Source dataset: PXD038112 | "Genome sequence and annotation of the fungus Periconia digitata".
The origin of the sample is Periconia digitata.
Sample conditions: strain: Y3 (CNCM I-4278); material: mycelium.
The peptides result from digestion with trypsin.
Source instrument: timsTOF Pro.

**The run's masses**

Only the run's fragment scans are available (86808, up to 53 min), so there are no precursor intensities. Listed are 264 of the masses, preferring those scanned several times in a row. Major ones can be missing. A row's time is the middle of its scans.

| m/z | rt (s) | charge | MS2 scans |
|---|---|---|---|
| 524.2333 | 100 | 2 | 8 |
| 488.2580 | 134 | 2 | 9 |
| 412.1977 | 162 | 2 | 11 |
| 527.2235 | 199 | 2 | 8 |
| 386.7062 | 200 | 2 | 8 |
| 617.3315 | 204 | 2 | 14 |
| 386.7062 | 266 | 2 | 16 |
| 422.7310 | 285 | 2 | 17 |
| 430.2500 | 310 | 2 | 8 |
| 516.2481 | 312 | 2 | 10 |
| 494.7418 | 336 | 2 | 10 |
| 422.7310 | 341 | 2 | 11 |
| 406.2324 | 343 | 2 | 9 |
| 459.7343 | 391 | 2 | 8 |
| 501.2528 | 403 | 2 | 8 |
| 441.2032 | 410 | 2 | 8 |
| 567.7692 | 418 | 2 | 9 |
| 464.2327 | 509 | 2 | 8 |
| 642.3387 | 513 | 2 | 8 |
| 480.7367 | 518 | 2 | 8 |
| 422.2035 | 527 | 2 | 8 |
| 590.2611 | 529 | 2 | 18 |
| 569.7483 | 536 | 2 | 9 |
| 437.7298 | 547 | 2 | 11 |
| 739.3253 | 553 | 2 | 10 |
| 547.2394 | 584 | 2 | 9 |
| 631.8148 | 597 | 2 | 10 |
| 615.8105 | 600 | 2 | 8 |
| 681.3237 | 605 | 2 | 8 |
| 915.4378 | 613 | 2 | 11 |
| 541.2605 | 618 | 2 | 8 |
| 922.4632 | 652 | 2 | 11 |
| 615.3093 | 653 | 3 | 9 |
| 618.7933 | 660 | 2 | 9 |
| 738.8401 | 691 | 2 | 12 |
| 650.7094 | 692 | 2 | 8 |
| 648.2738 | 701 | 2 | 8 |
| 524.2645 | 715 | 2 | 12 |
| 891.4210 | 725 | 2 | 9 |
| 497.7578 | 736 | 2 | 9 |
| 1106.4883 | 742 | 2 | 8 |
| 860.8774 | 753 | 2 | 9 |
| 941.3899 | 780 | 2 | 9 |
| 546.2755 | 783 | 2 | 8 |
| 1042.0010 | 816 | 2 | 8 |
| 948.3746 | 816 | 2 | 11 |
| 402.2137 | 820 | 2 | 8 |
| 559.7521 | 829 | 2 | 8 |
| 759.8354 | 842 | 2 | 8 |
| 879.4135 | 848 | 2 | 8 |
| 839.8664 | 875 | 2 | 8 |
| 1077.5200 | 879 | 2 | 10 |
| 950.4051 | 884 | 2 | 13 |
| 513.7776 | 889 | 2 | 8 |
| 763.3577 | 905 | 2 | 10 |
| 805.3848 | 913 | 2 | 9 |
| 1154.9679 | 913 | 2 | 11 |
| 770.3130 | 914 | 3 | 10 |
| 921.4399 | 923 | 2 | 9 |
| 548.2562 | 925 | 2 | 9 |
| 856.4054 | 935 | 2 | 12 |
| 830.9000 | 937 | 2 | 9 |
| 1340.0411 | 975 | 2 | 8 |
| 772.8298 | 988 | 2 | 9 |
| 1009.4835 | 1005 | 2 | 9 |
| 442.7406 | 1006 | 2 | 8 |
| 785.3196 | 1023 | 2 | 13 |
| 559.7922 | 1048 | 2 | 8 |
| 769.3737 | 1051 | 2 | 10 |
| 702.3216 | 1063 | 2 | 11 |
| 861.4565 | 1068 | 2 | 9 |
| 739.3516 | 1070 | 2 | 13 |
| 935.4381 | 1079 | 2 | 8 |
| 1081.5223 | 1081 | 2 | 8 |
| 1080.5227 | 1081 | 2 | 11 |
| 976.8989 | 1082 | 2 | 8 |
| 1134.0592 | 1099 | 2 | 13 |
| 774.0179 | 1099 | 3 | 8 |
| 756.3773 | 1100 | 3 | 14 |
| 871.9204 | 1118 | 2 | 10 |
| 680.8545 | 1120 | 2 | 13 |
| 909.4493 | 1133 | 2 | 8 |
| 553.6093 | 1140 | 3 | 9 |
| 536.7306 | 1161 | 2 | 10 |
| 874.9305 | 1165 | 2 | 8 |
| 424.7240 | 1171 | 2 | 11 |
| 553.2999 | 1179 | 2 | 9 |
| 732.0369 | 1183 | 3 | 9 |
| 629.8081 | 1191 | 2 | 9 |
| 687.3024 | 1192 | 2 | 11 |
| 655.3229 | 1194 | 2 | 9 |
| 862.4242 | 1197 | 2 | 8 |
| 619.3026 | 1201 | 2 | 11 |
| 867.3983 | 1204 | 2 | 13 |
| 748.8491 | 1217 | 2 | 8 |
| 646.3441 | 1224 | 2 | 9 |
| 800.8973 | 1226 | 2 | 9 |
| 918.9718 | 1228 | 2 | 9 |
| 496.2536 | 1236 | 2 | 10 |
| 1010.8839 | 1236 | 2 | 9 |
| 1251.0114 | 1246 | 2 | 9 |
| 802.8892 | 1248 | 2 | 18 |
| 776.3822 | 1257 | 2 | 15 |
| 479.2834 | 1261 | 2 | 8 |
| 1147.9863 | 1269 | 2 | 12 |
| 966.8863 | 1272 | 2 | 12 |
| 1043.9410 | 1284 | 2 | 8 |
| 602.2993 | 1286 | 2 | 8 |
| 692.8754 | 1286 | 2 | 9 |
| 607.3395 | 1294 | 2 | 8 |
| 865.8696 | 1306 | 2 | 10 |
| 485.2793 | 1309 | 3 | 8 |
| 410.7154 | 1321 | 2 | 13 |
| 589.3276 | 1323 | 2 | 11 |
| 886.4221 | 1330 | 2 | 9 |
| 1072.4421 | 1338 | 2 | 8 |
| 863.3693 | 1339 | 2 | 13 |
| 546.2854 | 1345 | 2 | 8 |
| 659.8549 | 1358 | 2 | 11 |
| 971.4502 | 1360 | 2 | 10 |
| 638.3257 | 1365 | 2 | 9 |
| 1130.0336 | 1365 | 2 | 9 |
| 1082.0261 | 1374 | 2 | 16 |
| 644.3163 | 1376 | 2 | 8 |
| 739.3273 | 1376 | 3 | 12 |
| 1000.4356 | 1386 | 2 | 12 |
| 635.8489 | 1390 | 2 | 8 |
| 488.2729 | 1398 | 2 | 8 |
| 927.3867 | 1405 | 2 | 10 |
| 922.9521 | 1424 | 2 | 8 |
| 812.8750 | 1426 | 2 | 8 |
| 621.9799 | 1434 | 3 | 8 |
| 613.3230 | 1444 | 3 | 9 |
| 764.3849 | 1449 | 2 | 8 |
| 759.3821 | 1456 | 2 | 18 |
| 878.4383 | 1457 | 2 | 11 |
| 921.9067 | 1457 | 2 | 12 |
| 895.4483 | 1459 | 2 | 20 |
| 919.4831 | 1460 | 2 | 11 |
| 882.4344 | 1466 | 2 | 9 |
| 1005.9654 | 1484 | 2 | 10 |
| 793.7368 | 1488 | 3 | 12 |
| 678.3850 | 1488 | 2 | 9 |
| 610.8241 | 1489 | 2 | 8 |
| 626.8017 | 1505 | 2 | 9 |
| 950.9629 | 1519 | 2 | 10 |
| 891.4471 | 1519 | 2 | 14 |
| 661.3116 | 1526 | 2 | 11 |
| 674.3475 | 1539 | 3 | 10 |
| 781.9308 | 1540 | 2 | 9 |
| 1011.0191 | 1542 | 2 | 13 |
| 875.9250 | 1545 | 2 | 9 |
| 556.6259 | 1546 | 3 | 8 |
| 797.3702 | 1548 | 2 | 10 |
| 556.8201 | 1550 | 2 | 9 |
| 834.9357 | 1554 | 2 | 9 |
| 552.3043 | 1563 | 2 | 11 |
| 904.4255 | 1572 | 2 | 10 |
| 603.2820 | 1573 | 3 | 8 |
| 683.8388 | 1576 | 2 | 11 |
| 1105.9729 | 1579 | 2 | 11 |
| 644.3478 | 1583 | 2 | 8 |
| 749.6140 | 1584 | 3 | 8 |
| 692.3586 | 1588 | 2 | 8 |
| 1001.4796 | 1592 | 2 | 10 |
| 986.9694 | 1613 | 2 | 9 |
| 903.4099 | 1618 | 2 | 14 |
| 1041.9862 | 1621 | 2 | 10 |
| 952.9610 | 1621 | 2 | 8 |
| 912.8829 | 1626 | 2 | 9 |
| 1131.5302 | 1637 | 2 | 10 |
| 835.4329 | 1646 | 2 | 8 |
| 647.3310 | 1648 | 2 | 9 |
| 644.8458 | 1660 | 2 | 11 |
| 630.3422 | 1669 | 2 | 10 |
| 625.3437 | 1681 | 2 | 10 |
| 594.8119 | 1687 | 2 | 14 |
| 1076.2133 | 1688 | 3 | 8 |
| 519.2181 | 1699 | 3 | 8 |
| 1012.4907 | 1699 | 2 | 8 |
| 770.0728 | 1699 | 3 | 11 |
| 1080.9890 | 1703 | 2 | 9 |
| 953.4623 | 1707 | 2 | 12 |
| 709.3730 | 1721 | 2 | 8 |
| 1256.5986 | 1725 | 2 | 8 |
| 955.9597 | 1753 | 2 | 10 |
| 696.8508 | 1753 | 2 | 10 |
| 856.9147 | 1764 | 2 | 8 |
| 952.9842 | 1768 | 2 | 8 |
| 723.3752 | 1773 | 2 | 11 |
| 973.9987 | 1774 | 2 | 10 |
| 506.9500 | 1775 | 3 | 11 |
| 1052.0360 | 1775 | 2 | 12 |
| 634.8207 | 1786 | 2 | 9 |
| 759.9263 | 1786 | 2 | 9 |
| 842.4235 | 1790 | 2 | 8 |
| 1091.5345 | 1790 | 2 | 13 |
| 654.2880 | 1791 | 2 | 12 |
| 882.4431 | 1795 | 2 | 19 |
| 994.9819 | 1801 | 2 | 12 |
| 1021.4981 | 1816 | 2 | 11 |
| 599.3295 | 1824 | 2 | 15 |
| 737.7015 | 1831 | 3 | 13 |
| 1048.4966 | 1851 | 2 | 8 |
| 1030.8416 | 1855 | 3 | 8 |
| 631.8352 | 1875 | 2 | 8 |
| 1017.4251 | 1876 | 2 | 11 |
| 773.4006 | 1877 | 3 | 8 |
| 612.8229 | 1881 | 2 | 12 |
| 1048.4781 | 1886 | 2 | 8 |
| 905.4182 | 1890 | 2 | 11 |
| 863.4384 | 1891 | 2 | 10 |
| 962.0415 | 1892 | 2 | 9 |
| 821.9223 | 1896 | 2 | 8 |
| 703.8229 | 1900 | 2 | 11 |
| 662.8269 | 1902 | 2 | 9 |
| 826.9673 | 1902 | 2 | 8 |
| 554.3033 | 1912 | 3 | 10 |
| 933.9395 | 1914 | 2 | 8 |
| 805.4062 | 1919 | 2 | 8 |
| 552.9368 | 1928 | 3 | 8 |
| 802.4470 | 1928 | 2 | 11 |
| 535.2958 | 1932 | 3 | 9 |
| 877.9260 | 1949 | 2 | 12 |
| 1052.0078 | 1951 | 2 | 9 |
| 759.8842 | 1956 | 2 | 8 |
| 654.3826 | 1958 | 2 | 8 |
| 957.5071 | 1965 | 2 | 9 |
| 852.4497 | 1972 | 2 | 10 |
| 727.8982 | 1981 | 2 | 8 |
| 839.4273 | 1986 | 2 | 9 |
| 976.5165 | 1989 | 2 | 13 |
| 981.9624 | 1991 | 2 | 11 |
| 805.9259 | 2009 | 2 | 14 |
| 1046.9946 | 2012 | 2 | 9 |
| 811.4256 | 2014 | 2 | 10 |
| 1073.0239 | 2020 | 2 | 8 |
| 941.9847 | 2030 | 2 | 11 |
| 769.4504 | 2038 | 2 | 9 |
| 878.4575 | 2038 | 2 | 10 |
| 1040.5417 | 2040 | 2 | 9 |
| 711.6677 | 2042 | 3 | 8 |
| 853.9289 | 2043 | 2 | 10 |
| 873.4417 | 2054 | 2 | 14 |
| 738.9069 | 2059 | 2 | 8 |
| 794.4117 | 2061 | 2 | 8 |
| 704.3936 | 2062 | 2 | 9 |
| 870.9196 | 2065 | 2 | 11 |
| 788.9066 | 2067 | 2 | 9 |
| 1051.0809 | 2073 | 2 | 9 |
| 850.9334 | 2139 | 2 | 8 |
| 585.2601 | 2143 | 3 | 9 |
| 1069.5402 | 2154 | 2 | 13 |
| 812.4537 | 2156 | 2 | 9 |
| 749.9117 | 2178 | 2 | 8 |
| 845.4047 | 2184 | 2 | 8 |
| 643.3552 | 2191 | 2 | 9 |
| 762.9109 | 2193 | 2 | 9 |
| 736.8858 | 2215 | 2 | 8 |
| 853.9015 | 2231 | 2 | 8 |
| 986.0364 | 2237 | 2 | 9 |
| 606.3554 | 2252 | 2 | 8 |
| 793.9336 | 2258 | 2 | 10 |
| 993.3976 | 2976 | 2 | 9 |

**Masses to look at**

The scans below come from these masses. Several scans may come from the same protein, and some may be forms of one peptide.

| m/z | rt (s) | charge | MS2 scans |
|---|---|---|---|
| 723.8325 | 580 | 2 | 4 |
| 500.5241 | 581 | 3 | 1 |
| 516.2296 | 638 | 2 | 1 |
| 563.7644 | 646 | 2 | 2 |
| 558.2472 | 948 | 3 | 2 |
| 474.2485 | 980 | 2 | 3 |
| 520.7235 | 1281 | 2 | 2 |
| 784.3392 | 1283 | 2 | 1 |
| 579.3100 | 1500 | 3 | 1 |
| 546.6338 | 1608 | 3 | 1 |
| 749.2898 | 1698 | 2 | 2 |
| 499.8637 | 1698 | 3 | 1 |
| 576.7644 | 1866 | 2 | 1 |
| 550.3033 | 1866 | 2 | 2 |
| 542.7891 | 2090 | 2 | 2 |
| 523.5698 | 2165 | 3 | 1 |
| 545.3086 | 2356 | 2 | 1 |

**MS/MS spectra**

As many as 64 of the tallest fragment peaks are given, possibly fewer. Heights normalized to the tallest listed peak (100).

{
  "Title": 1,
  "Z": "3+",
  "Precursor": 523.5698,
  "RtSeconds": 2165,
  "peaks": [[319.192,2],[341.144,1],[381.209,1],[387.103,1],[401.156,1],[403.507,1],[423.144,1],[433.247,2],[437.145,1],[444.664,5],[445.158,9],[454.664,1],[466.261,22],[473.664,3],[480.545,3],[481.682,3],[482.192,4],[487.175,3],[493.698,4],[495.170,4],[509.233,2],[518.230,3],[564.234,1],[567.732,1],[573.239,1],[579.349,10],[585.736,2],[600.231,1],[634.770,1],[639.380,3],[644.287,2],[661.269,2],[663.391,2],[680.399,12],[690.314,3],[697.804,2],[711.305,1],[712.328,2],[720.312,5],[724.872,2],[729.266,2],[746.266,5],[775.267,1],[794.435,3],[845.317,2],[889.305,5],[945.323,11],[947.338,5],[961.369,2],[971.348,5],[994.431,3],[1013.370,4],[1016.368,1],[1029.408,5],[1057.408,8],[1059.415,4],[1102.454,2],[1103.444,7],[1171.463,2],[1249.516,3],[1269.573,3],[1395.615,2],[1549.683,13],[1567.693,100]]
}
Interpretation: unidentified

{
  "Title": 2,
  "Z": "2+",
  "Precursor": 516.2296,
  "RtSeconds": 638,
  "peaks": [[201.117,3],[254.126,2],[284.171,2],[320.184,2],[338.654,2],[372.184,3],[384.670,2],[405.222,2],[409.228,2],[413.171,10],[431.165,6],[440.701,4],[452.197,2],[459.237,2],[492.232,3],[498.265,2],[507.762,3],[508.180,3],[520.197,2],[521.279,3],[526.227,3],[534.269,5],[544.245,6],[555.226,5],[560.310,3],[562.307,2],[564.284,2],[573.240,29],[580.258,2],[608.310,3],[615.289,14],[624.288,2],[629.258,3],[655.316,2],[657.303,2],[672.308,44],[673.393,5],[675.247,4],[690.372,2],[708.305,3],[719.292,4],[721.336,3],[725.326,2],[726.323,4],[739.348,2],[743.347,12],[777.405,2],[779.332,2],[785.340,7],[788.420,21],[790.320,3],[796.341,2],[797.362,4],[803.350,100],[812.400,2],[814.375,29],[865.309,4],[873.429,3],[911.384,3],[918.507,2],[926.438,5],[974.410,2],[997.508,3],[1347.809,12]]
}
Interpretation: DIMVC(cam)EHK
Confidence: 55%
Also possible: something else, probability 45%
Protein: ABC transporter domain-containing protein (PDIGIT_LOCUS7084, A0A9W4UFN9), if the peptide is right
Fragment matches:
* 284.171 = y2
* 555.226 = y4-H2O
* 573.240 = y4
* 672.308 = y5
* 785.340 = y6-H2O
* 803.350 = y6

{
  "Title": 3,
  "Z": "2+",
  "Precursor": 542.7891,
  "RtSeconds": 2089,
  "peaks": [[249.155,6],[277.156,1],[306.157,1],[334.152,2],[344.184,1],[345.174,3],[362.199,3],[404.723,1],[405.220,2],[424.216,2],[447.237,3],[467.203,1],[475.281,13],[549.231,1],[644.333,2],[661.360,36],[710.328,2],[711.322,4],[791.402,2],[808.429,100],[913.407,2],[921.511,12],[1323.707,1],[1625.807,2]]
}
Interpretation: YLFWLQSK
Confidence: 99%
Also possible: -
Protein: Pru domain-containing protein (PDIGIT_LOCUS1942, A0A9W4U5U0)
Fragment matches:
* 249.155 = a2
* 277.156 = b2
* 306.157 = internal-FW-CO
* 334.152 = internal-FW
* 344.184 = y3-H2O
* 345.174 = y3-NH3
* 362.199 = y3
* 404.723 = y6++
* 424.216 = b3
* 447.237 = internal-LFW
* 475.281 = y4
* 644.333 = y5-NH3
* 661.360 = y5
* 791.402 = y6-NH3
* 808.429 = y6
* 921.511 = y7

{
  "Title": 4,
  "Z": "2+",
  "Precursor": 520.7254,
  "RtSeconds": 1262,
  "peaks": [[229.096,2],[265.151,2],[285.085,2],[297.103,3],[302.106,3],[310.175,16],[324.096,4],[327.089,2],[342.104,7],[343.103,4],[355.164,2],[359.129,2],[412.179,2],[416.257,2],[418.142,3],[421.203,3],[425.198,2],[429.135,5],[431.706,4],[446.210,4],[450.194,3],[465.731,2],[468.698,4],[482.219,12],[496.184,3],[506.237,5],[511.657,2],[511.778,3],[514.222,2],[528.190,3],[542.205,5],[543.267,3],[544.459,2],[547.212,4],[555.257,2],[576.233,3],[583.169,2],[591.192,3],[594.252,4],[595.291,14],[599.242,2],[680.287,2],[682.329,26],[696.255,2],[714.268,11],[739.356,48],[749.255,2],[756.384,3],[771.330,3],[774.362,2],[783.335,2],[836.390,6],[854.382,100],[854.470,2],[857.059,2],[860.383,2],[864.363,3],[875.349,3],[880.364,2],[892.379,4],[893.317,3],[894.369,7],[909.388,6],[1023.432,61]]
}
Interpretation: WDGSIGDYK
Confidence: 90%
Also possible: -
Protein: ABC transporter domain-containing protein (PDIGIT_LOCUS7084, A0A9W4UFN9)
Fragment matches:
* 302.106 = b2
* 310.175 = y2
* 359.129 = b3
* 425.198 = y3
* 482.219 = y4
* 595.291 = y5
* 682.329 = y6
* 739.356 = y7
* 836.390 = y8-H2O
* 854.382 = y8
* 894.369 = b8

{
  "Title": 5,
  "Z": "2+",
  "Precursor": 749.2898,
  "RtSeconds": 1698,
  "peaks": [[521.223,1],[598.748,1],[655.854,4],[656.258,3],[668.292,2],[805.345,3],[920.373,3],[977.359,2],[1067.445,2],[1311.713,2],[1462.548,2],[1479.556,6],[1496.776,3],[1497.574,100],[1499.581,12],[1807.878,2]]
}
Interpretation: GEDEFDHFC(cam)WR
Confidence: 90%
Also possible: -
Protein: Pru domain-containing protein (PDIGIT_LOCUS1942, A0A9W4U5U0)
Fragment matches:
* 521.223 = y3
* 598.748 = y8++
* 656.258 = y9++
* 668.292 = y4
* 805.345 = y5
* 920.373 = y6
* 977.359 = b8
* 1067.445 = y7
* 1497.574 = p

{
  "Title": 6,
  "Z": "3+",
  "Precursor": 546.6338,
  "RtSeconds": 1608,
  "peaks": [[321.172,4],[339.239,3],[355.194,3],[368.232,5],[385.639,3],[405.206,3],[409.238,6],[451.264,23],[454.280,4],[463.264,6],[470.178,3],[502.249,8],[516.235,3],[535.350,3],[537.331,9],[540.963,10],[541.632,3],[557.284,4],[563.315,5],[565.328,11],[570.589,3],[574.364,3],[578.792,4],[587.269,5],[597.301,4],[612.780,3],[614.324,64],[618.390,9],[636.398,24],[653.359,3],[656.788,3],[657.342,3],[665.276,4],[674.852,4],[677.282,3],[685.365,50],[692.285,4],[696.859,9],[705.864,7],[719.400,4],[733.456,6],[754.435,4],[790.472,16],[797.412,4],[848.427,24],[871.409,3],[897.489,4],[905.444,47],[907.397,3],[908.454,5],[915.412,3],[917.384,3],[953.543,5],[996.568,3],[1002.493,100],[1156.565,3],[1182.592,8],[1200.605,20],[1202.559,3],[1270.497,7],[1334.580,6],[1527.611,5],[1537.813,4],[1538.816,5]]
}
Interpretation: VKPLPTPGYAYIYR
Confidence: 99%
Also possible: -
Protein: Pru domain-containing protein (PDIGIT_LOCUS1942, A0A9W4U5U0)
Fragment matches:
* 409.238 = internal-PLPT
* 451.264 = y3
* 535.350 = b5
* 540.963 = p-NH3+++
* 563.315 = internal-PLPTPG
* 597.301 = y4-NH3
* 614.324 = y4
* 618.390 = b6-H2O
* 636.398 = b6
* 657.342 = y11++
* 685.365 = y5
* 696.859 = y12-H2O++
* 705.864 = y12++
* 733.456 = b7
* 790.472 = b8
* 848.427 = y6
* 905.444 = y7
* 953.543 = b9
* 1002.493 = y8
* 1182.592 = y10-H2O
* 1200.605 = y10
* 1538.816 = y13

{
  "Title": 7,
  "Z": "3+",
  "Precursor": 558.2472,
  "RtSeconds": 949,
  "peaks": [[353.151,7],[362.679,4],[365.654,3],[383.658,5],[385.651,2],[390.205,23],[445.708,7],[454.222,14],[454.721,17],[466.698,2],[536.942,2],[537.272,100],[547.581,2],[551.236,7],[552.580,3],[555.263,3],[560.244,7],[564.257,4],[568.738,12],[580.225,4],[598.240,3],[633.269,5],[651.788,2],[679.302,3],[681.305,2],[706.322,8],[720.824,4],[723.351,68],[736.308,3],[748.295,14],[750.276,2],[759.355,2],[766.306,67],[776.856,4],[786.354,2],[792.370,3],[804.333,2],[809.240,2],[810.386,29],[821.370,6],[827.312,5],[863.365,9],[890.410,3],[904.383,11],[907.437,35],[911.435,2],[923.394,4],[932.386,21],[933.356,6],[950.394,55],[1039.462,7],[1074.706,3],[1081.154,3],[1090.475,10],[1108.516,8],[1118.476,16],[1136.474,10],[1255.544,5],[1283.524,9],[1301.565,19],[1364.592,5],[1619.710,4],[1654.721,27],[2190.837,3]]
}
Interpretation: SQHPNSDPSWFSQR
Confidence: 99%
Also possible: -
Protein: Pru domain-containing protein (PDIGIT_LOCUS1942, A0A9W4U5U0)
Fragment matches:
* 353.151 = b3
* 383.658 = b7++
* 390.205 = y3
* 445.708 = y7-NH3++
* 454.222 = y7++
* 466.698 = b9-H2O++
* 537.272 = y4
* 552.580 = p-NH3+++
* 555.263 = y9++
* 564.257 = b5
* 568.738 = b10++
* 598.240 = internal-PNSDPS
* 633.269 = b6-H2O
* 651.788 = y11-H2O++
* 706.322 = y5-NH3
* 720.824 = y12-NH3++
* 723.351 = y5
* 748.295 = b7-H2O
* 766.306 = b7
* 792.370 = y6-H2O
* 810.386 = y6
* 863.365 = b8
* 890.410 = y7-NH3
* 907.437 = y7
* 932.386 = b9-H2O
* 933.356 = b9-NH3
* 950.394 = b9
* 1118.476 = b10-H2O
* 1136.474 = b10
* 1255.544 = a11
* 1283.524 = b11

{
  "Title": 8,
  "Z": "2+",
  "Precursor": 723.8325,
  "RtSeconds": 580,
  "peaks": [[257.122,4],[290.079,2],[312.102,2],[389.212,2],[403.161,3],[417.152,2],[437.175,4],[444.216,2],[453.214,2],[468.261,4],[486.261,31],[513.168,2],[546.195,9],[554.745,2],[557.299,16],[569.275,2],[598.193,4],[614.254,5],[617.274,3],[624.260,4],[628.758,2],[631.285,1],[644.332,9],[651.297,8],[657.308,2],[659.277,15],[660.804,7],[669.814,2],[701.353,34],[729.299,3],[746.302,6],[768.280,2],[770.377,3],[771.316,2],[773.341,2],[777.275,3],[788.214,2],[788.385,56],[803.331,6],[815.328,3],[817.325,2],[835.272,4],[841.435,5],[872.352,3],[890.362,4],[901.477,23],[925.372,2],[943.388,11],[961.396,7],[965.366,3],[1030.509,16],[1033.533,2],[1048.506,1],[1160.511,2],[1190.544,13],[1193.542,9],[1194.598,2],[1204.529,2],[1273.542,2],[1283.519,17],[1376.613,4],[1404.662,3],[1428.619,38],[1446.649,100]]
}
Interpretation: AGQC(cam)ELSGSAPNQK
Confidence: 99%
Also possible: -
Protein: Pru domain-containing protein (PDIGIT_LOCUS1942, A0A9W4U5U0)
Fragment matches:
* 257.122 = b3
* 290.079 = internal-C(cam)E
* 389.212 = y3
* 403.161 = internal-C(cam)EL
* 417.152 = b4
* 486.261 = y4
* 546.195 = b5
* 557.299 = y5
* 631.285 = a6
* 644.332 = y6
* 659.277 = b6
* 701.353 = y7
* 746.302 = b7
* 770.377 = y8-H2O
* 788.385 = y8
* 803.331 = b8
* 872.352 = b9-H2O
* 890.362 = b9
* 943.388 = b10-H2O
* 961.396 = b10
* 1030.509 = y10
* 1190.544 = y11
* 1283.519 = b13-NH3
* 1446.649 = p

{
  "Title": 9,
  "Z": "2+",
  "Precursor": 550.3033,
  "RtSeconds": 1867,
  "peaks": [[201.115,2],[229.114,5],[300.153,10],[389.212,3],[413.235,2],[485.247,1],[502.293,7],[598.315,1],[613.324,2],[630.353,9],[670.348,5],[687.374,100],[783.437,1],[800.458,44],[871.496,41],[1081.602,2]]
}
Interpretation: DLAIGQIVDR
Confidence: 99%
Also possible: -
Protein: Pru domain-containing protein (PDIGIT_LOCUS1942, A0A9W4U5U0)
Fragment matches:
* 229.114 = b2
* 300.153 = b3
* 389.212 = y3
* 413.235 = b4
* 502.293 = y4
* 598.315 = b6
* 613.324 = y5-NH3
* 630.353 = y5
* 670.348 = y6-NH3
* 687.374 = y6
* 783.437 = y7-NH3
* 800.458 = y7
* 871.496 = y8

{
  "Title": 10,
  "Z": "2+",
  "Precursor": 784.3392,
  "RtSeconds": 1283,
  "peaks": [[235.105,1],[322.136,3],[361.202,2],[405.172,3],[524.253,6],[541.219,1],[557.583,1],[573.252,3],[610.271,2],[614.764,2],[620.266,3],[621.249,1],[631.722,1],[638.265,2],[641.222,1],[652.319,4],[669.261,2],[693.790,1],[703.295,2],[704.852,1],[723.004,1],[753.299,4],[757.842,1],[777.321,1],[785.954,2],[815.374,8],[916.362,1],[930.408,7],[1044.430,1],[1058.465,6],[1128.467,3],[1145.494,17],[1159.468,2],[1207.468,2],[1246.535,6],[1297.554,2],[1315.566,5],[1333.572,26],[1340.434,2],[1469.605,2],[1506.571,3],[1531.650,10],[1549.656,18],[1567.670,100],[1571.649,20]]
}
Interpretation: YASTSQDYQYWR
Confidence: 99%
Also possible: -
Protein: ABC transporter domain-containing protein (PDIGIT_LOCUS7084, A0A9W4UFN9)
Fragment matches:
* 235.105 = b2
* 322.136 = b3
* 361.202 = y2
* 405.172 = b4-H2O
* 524.253 = y3
* 573.252 = y8++
* 614.764 = y9-H2O++
* 620.266 = b6-H2O
* 621.249 = b6-NH3
* 638.265 = b6
* 652.319 = y4
* 693.790 = y11-H2O++
* 753.299 = b7
* 815.374 = y5
* 916.362 = b8
* 930.408 = y6
* 1044.430 = b9
* 1058.465 = y7
* 1128.467 = y8-NH3
* 1145.494 = y8
* 1207.468 = b10
* 1246.535 = y9
* 1315.566 = y10-H2O
* 1333.572 = y10
* 1567.670 = p

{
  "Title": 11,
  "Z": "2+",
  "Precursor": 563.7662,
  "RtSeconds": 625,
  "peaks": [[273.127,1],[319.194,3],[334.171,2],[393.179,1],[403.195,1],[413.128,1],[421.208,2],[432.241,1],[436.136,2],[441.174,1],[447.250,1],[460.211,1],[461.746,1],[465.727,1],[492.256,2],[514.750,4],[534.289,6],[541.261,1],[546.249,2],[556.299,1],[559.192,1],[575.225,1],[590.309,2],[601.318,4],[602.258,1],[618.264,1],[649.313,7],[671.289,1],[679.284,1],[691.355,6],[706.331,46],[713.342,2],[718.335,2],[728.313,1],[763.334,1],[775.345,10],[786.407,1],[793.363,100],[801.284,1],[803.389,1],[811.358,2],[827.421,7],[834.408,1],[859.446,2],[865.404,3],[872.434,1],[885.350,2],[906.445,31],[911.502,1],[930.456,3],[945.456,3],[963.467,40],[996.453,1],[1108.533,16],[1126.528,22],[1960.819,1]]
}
Interpretation: YGLSGDSQTAK
Confidence: 99%
Also possible: -
Protein: ABC transporter domain-containing protein (PDIGIT_LOCUS7084, A0A9W4UFN9)
Fragment matches:
* 319.194 = y3
* 334.171 = b3
* 403.195 = b4-H2O
* 421.208 = b4
* 447.250 = y4
* 460.211 = b5-H2O
* 534.289 = y5
* 649.313 = y6
* 706.331 = y7
* 775.345 = y8-H2O
* 793.363 = y8
* 906.445 = y9
* 945.456 = y10-H2O
* 963.467 = y10
* 1126.528 = p

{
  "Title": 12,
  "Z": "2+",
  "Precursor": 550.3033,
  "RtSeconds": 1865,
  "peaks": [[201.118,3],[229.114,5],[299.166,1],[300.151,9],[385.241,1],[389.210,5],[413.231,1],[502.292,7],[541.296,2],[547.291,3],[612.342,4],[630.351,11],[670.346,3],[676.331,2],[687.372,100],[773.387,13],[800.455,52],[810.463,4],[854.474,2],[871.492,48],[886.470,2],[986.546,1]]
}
Same precursor as scan 9 and at about the same time. Shared peaks include that scan's b3, b4, y3, y4, y5, y6, y7 and y8.
Interpretation: DLAIGQIVDR
Confidence: 99%
Also possible: -
Protein: Pru domain-containing protein (PDIGIT_LOCUS1942, A0A9W4U5U0)
Fragment matches:
* 201.118 = a2
* 229.114 = b2
* 299.166 = internal-IGQ
* 300.151 = b3
* 385.241 = a4
* 389.210 = y3
* 413.231 = b4
* 502.292 = y4
* 541.296 = p-H2O++
* 612.342 = y5-H2O
* 630.351 = y5
* 670.346 = y6-NH3
* 687.372 = y6
* 800.455 = y7
* 810.463 = b8
* 854.474 = y8-NH3
* 871.492 = y8
Probable second peptide in the scan: VDLPEVWSR/2 at m/z 550.78, with y4 547.291, y5 676.331, y6 773.387, y7 886.470

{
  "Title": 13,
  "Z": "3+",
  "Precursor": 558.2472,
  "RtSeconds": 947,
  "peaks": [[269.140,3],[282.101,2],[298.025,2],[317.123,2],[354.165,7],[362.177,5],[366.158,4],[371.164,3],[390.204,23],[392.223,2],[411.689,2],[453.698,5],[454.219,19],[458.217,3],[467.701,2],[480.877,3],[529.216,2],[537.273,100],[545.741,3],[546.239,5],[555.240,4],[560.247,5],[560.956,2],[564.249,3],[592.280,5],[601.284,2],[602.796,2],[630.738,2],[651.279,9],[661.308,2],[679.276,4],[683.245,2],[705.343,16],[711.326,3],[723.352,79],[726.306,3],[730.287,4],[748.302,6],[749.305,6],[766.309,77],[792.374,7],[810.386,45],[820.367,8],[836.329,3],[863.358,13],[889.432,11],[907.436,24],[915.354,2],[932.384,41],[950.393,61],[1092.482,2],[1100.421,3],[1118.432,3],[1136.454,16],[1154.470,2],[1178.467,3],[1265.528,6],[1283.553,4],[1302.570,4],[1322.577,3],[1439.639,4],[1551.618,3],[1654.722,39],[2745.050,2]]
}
Same precursor as scan 7 and at about the same time. Recurring here: scan 7's b9, b10, y3, y4, y5, y6, y7 and y7++.
Interpretation: SQHPNSDPSWFSQR
Confidence: 99%
Also possible: -
Protein: Pru domain-containing protein (PDIGIT_LOCUS1942, A0A9W4U5U0)
Fragment matches:
* 269.140 = y4++
* 362.177 = y5++
* 390.204 = y3
* 454.219 = y7++
* 537.273 = y4
* 546.239 = b5-H2O
* 555.240 = y9++
* 564.249 = b5
* 651.279 = b6
* 705.343 = y5-H2O
* 723.352 = y5
* 748.302 = b7-H2O
* 766.309 = b7
* 792.374 = y6-H2O
* 810.386 = y6
* 863.358 = b8
* 889.432 = y7-H2O
* 907.436 = y7
* 932.384 = b9-H2O
* 950.393 = b9
* 1092.482 = y9-NH3
* 1136.454 = b10
* 1265.528 = b11-H2O
* 1283.553 = b11
* 1302.570 = y11-H2O
* 1439.639 = y12-H2O

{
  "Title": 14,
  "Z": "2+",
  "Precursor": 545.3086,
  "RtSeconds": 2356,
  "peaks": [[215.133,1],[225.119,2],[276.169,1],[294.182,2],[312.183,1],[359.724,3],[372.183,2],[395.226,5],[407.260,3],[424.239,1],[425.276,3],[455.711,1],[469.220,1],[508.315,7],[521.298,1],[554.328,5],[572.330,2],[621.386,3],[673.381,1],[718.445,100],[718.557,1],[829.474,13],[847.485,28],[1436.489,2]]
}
Interpretation: (ac)-SIEPLITFK
Confidence: 99%
Also possible: -
Protein: Pru domain-containing protein (PDIGIT_LOCUS1942, A0A9W4U5U0)
Fragment matches:
* 225.119 = b2-H2O
* 276.169 = y2-H2O
* 294.182 = y2
* 359.724 = y6++
* 372.183 = b3
* 395.226 = y3
* 424.239 = y7++
* 425.276 = internal-PLIT
* 469.220 = b4
* 508.315 = y4
* 621.386 = y5
* 718.445 = y6
* 829.474 = y7-H2O
* 847.485 = y7

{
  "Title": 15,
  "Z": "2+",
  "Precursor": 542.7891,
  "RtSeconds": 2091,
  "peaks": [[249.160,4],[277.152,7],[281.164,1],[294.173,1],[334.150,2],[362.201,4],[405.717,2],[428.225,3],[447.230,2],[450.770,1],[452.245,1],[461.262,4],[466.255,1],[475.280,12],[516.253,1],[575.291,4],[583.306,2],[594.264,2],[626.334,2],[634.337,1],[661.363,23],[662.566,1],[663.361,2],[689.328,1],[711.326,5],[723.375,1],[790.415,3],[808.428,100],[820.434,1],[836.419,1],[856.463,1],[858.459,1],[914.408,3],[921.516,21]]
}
Same precursor as scan 3 and at about the same time. The peaks in common include that scan's b2, y3, y4, y5, y6 and y7.
Interpretation: YLFWLQSK
Confidence: 99%
Also possible: -
Protein: Pru domain-containing protein (PDIGIT_LOCUS1942, A0A9W4U5U0)
Fragment matches:
* 249.160 = a2
* 277.152 = b2
* 334.150 = internal-FW
* 362.201 = y3
* 428.225 = internal-WLQ
* 461.262 = y7++
* 475.280 = y4
* 575.291 = internal-FWLQ
* 661.363 = y5
* 723.375 = b5
* 790.415 = y6-H2O
* 808.428 = y6
* 921.516 = y7

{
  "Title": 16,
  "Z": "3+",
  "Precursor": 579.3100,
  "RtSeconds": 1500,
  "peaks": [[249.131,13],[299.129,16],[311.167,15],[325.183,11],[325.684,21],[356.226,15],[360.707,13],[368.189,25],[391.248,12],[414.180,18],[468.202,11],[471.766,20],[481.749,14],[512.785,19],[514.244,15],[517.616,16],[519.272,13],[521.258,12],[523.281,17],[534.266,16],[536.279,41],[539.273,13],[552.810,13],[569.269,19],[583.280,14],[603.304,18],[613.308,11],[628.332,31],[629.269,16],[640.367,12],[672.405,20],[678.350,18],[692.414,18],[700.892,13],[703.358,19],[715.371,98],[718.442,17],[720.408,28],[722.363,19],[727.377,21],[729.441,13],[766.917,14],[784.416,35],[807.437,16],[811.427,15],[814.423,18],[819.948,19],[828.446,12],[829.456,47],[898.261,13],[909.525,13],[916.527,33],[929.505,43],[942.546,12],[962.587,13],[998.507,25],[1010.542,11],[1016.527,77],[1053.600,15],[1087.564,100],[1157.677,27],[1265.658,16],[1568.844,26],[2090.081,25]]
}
Interpretation: PAPAQALASTLSSTHGVK
Confidence: 90%
Also possible: -
Fragment matches:
* 368.189 = internal-APAQ
* 523.281 = y16+++
* 536.279 = b6
* 628.332 = y6
* 715.371 = y7
* 720.408 = b8
* 727.377 = y15-NH3++
* 784.416 = y16++
* 807.437 = b9
* 811.427 = y8-NH3
* 819.948 = y17++
* 828.446 = y8
* 929.505 = y9
* 998.507 = y10-H2O
* 1016.527 = y10
* 1087.564 = y11

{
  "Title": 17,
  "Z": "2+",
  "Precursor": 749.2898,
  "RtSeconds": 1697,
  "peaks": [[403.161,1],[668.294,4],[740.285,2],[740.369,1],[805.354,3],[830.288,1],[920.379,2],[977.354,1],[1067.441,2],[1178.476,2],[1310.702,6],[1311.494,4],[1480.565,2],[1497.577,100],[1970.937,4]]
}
The same precursor as scan 5 and at about the same time. Shared peaks include that scan's b8, y4, y5, y6 and y7.
Interpretation: GEDEFDHFC(cam)WR
Confidence: 90%
Also possible: -
Protein: Pru domain-containing protein (PDIGIT_LOCUS1942, A0A9W4U5U0)
Fragment matches:
* 668.294 = y4
* 740.285 = p-H2O++
* 805.354 = y5
* 830.288 = b7
* 920.379 = y6
* 977.354 = b8
* 1067.441 = y7
* 1178.476 = y8-H2O
* 1311.494 = y9
* 1497.577 = p

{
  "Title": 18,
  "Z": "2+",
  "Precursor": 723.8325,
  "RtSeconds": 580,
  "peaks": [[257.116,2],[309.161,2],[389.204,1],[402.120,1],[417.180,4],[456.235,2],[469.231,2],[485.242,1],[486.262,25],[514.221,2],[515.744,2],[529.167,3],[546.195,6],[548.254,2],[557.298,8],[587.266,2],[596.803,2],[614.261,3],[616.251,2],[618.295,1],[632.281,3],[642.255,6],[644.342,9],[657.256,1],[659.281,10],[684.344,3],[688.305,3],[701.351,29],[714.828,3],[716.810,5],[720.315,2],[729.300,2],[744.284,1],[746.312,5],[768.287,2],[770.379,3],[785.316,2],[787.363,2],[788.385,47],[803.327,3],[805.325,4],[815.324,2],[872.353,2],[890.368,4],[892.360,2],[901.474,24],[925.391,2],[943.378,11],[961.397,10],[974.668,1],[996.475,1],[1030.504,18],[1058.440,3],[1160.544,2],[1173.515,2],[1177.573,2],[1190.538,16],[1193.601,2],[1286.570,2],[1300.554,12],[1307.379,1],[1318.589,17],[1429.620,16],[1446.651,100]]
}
Same precursor as scan 8 and at about the same time. Shared peaks include that scan's y3, y4, y5, y6, y7, y8, y10 and y11.
Interpretation: AGQC(cam)ELSGSAPNQK
Confidence: 99%
Also possible: -
Protein: Pru domain-containing protein (PDIGIT_LOCUS1942, A0A9W4U5U0)
Fragment matches:
* 389.204 = y3
* 469.231 = y4-NH3
* 486.262 = y4
* 529.167 = b5-NH3
* 546.195 = b5
* 557.298 = y5
* 587.266 = y11-NH3++
* 642.255 = b6-NH3
* 644.342 = y6
* 659.281 = b6
* 684.344 = y7-NH3
* 688.305 = y13++
* 701.351 = y7
* 714.828 = p-H2O++
* 729.300 = b7-NH3
* 746.312 = b7
* 770.379 = y8-H2O
* 785.316 = b8-H2O
* 788.385 = y8
* 803.327 = b8
* 872.353 = b9-H2O
* 890.368 = b9
* 901.474 = y9
* 943.378 = b10-H2O
* 961.397 = b10
* 1030.504 = y10
* 1058.440 = b11
* 1173.515 = y11-NH3
* 1190.538 = y11
* 1300.554 = b13
* 1318.589 = y12
* 1446.651 = p

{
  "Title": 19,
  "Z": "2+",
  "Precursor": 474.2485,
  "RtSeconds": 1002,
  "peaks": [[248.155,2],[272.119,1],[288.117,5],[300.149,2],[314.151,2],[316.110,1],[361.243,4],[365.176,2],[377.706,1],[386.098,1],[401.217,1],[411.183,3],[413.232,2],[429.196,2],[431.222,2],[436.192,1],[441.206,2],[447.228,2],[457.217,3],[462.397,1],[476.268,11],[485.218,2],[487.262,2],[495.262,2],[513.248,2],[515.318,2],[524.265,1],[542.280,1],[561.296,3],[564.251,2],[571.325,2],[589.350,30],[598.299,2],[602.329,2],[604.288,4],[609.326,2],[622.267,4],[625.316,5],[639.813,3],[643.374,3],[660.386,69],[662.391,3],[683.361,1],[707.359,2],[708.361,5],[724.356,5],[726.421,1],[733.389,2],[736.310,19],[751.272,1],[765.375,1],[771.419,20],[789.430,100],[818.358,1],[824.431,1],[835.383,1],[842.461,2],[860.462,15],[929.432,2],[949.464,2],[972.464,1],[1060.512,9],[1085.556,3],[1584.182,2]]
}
Interpretation: SAEALDLTK
Confidence: 99%
Also possible: -
Protein: ABC transporter domain-containing protein (PDIGIT_LOCUS7084, A0A9W4UFN9)
Fragment matches:
* 248.155 = y2
* 288.117 = b3
* 361.243 = y3
* 429.196 = internal-EALD
* 476.268 = y4
* 589.350 = y5
* 660.386 = y6
* 771.419 = y7-H2O
* 789.430 = y7
* 842.461 = y8-H2O
* 860.462 = y8

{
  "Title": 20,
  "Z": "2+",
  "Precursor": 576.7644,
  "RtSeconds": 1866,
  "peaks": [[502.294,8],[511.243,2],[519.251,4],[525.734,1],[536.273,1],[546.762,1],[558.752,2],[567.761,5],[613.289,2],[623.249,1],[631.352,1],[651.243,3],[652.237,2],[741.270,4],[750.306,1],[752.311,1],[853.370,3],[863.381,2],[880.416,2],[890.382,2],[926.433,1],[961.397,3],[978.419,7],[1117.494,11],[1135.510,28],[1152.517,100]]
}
Interpretation: none found

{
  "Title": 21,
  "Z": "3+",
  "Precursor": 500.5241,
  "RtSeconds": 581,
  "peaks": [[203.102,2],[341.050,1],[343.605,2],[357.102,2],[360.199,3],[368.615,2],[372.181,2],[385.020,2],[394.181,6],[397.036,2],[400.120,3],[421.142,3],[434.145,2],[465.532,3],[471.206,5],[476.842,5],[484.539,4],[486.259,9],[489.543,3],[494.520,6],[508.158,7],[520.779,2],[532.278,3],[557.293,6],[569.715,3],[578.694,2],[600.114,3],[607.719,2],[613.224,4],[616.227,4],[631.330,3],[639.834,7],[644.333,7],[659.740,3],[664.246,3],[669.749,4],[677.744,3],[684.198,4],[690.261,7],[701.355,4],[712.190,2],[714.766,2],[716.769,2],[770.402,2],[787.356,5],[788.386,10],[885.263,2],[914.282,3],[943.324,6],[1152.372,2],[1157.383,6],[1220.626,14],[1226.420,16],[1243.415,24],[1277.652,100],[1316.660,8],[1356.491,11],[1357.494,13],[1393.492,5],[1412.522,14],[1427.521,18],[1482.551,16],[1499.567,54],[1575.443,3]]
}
Interpretation: AGQC(cam)ELSGSAPNQK plus an iron(III) ion in place of three protons (+52.911 Da), site not determined
Confidence: 40%
Also possible: something else, probability 60%
Protein: Pru domain-containing protein (PDIGIT_LOCUS1942, A0A9W4U5U0), if the peptide is right
Fragment matches:
* 494.520 = p-H2O+++
* 613.224 = y11-H2O++
* 644.333 = y6
* 677.744 = y12-NH3++
* 684.198 = a6
* 701.355 = y7
* 712.190 = b6
* 714.766 = y13++
* 788.386 = y8
* 1226.420 = y11-NH3
* 1499.567 = p

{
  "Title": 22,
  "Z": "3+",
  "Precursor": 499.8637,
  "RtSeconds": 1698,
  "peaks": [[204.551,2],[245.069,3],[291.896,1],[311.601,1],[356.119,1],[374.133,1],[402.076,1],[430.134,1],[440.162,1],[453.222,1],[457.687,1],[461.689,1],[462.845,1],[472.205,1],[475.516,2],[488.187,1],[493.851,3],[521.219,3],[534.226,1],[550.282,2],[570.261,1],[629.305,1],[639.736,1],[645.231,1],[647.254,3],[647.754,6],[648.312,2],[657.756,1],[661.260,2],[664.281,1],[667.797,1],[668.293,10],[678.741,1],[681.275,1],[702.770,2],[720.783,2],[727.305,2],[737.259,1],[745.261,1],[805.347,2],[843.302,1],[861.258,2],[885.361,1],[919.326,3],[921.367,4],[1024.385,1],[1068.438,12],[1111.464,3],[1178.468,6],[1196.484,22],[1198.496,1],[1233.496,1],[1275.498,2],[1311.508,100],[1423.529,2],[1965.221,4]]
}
Same neutral mass as scan 5, at another charge and at about the same time. The peaks in common include that scan's y3, y4 and y5.
Interpretation: GEDEFDHFC(cam)WR
Confidence: 99%
Also possible: -
Protein: Pru domain-containing protein (PDIGIT_LOCUS1942, A0A9W4U5U0)
Fragment matches:
* 521.219 = y3
* 534.226 = y7++
* 647.254 = y9-H2O++
* 647.754 = y9-NH3++
* 668.293 = y4
* 720.783 = y10++
* 805.347 = y5
* 1178.468 = y8-H2O
* 1196.484 = y8
* 1311.508 = y9
* 1423.529 = y10-NH3

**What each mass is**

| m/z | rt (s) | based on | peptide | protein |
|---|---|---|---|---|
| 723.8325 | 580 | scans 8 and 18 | AGQC(cam)ELSGSAPNQK | Pru domain-containing protein (A0A9W4U5U0) |
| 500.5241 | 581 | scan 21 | AGQC(cam)ELSGSAPNQK, carrying an iron(III) ion in place of three protons (+52.911 Da) at an undetermined site (only a guess) | Pru domain-containing protein (A0A9W4U5U0), if the peptide is right |
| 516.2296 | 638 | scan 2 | DIMVC(cam)EHK (uncertain) | ABC transporter domain-containing protein (A0A9W4UFN9), if the peptide is right |
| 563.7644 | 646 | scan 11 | YGLSGDSQTAK | ABC transporter domain-containing protein (A0A9W4UFN9) |
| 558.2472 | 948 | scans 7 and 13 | SQHPNSDPSWFSQR | Pru domain-containing protein (A0A9W4U5U0) |
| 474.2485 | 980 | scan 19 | SAEALDLTK | ABC transporter domain-containing protein (A0A9W4UFN9) |
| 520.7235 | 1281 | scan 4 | WDGSIGDYK | ABC transporter domain-containing protein (A0A9W4UFN9) |
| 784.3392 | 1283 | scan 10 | YASTSQDYQYWR | ABC transporter domain-containing protein (A0A9W4UFN9) |
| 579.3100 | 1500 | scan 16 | PAPAQALASTLSSTHGVK | - |
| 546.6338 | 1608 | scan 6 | VKPLPTPGYAYIYR | Pru domain-containing protein (A0A9W4U5U0) |
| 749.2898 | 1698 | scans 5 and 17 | GEDEFDHFC(cam)WR | Pru domain-containing protein (A0A9W4U5U0) |
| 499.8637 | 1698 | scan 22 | GEDEFDHFC(cam)WR | Pru domain-containing protein (A0A9W4U5U0) |
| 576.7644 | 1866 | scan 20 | unlabelled | - |
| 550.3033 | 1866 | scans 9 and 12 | DLAIGQIVDR | Pru domain-containing protein (A0A9W4U5U0) |
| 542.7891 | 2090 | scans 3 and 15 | YLFWLQSK | Pru domain-containing protein (A0A9W4U5U0) |
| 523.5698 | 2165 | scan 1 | unlabelled | - |
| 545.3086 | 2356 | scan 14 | (ac)-SIEPLITFK | Pru domain-containing protein (A0A9W4U5U0) |

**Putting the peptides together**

- Scans 3, 5, 6, 7, 8, 9, 12, 13, 14, 15, 17, 18 and 22: 7 peptides of Pru domain-containing protein (PDIGIT_LOCUS1942, A0A9W4U5U0). These scans cover residues 2-49 and 106-137 of its 399 residues. Scan 21 may belong here too.
- Scans 4, 10, 11 and 19: 4 peptides of ABC transporter domain-containing protein (PDIGIT_LOCUS7084, A0A9W4UFN9). These scans cover residues 472-480, 490-501, 507-517 and 598-606 of its 619 residues. Scan 2 may belong here too.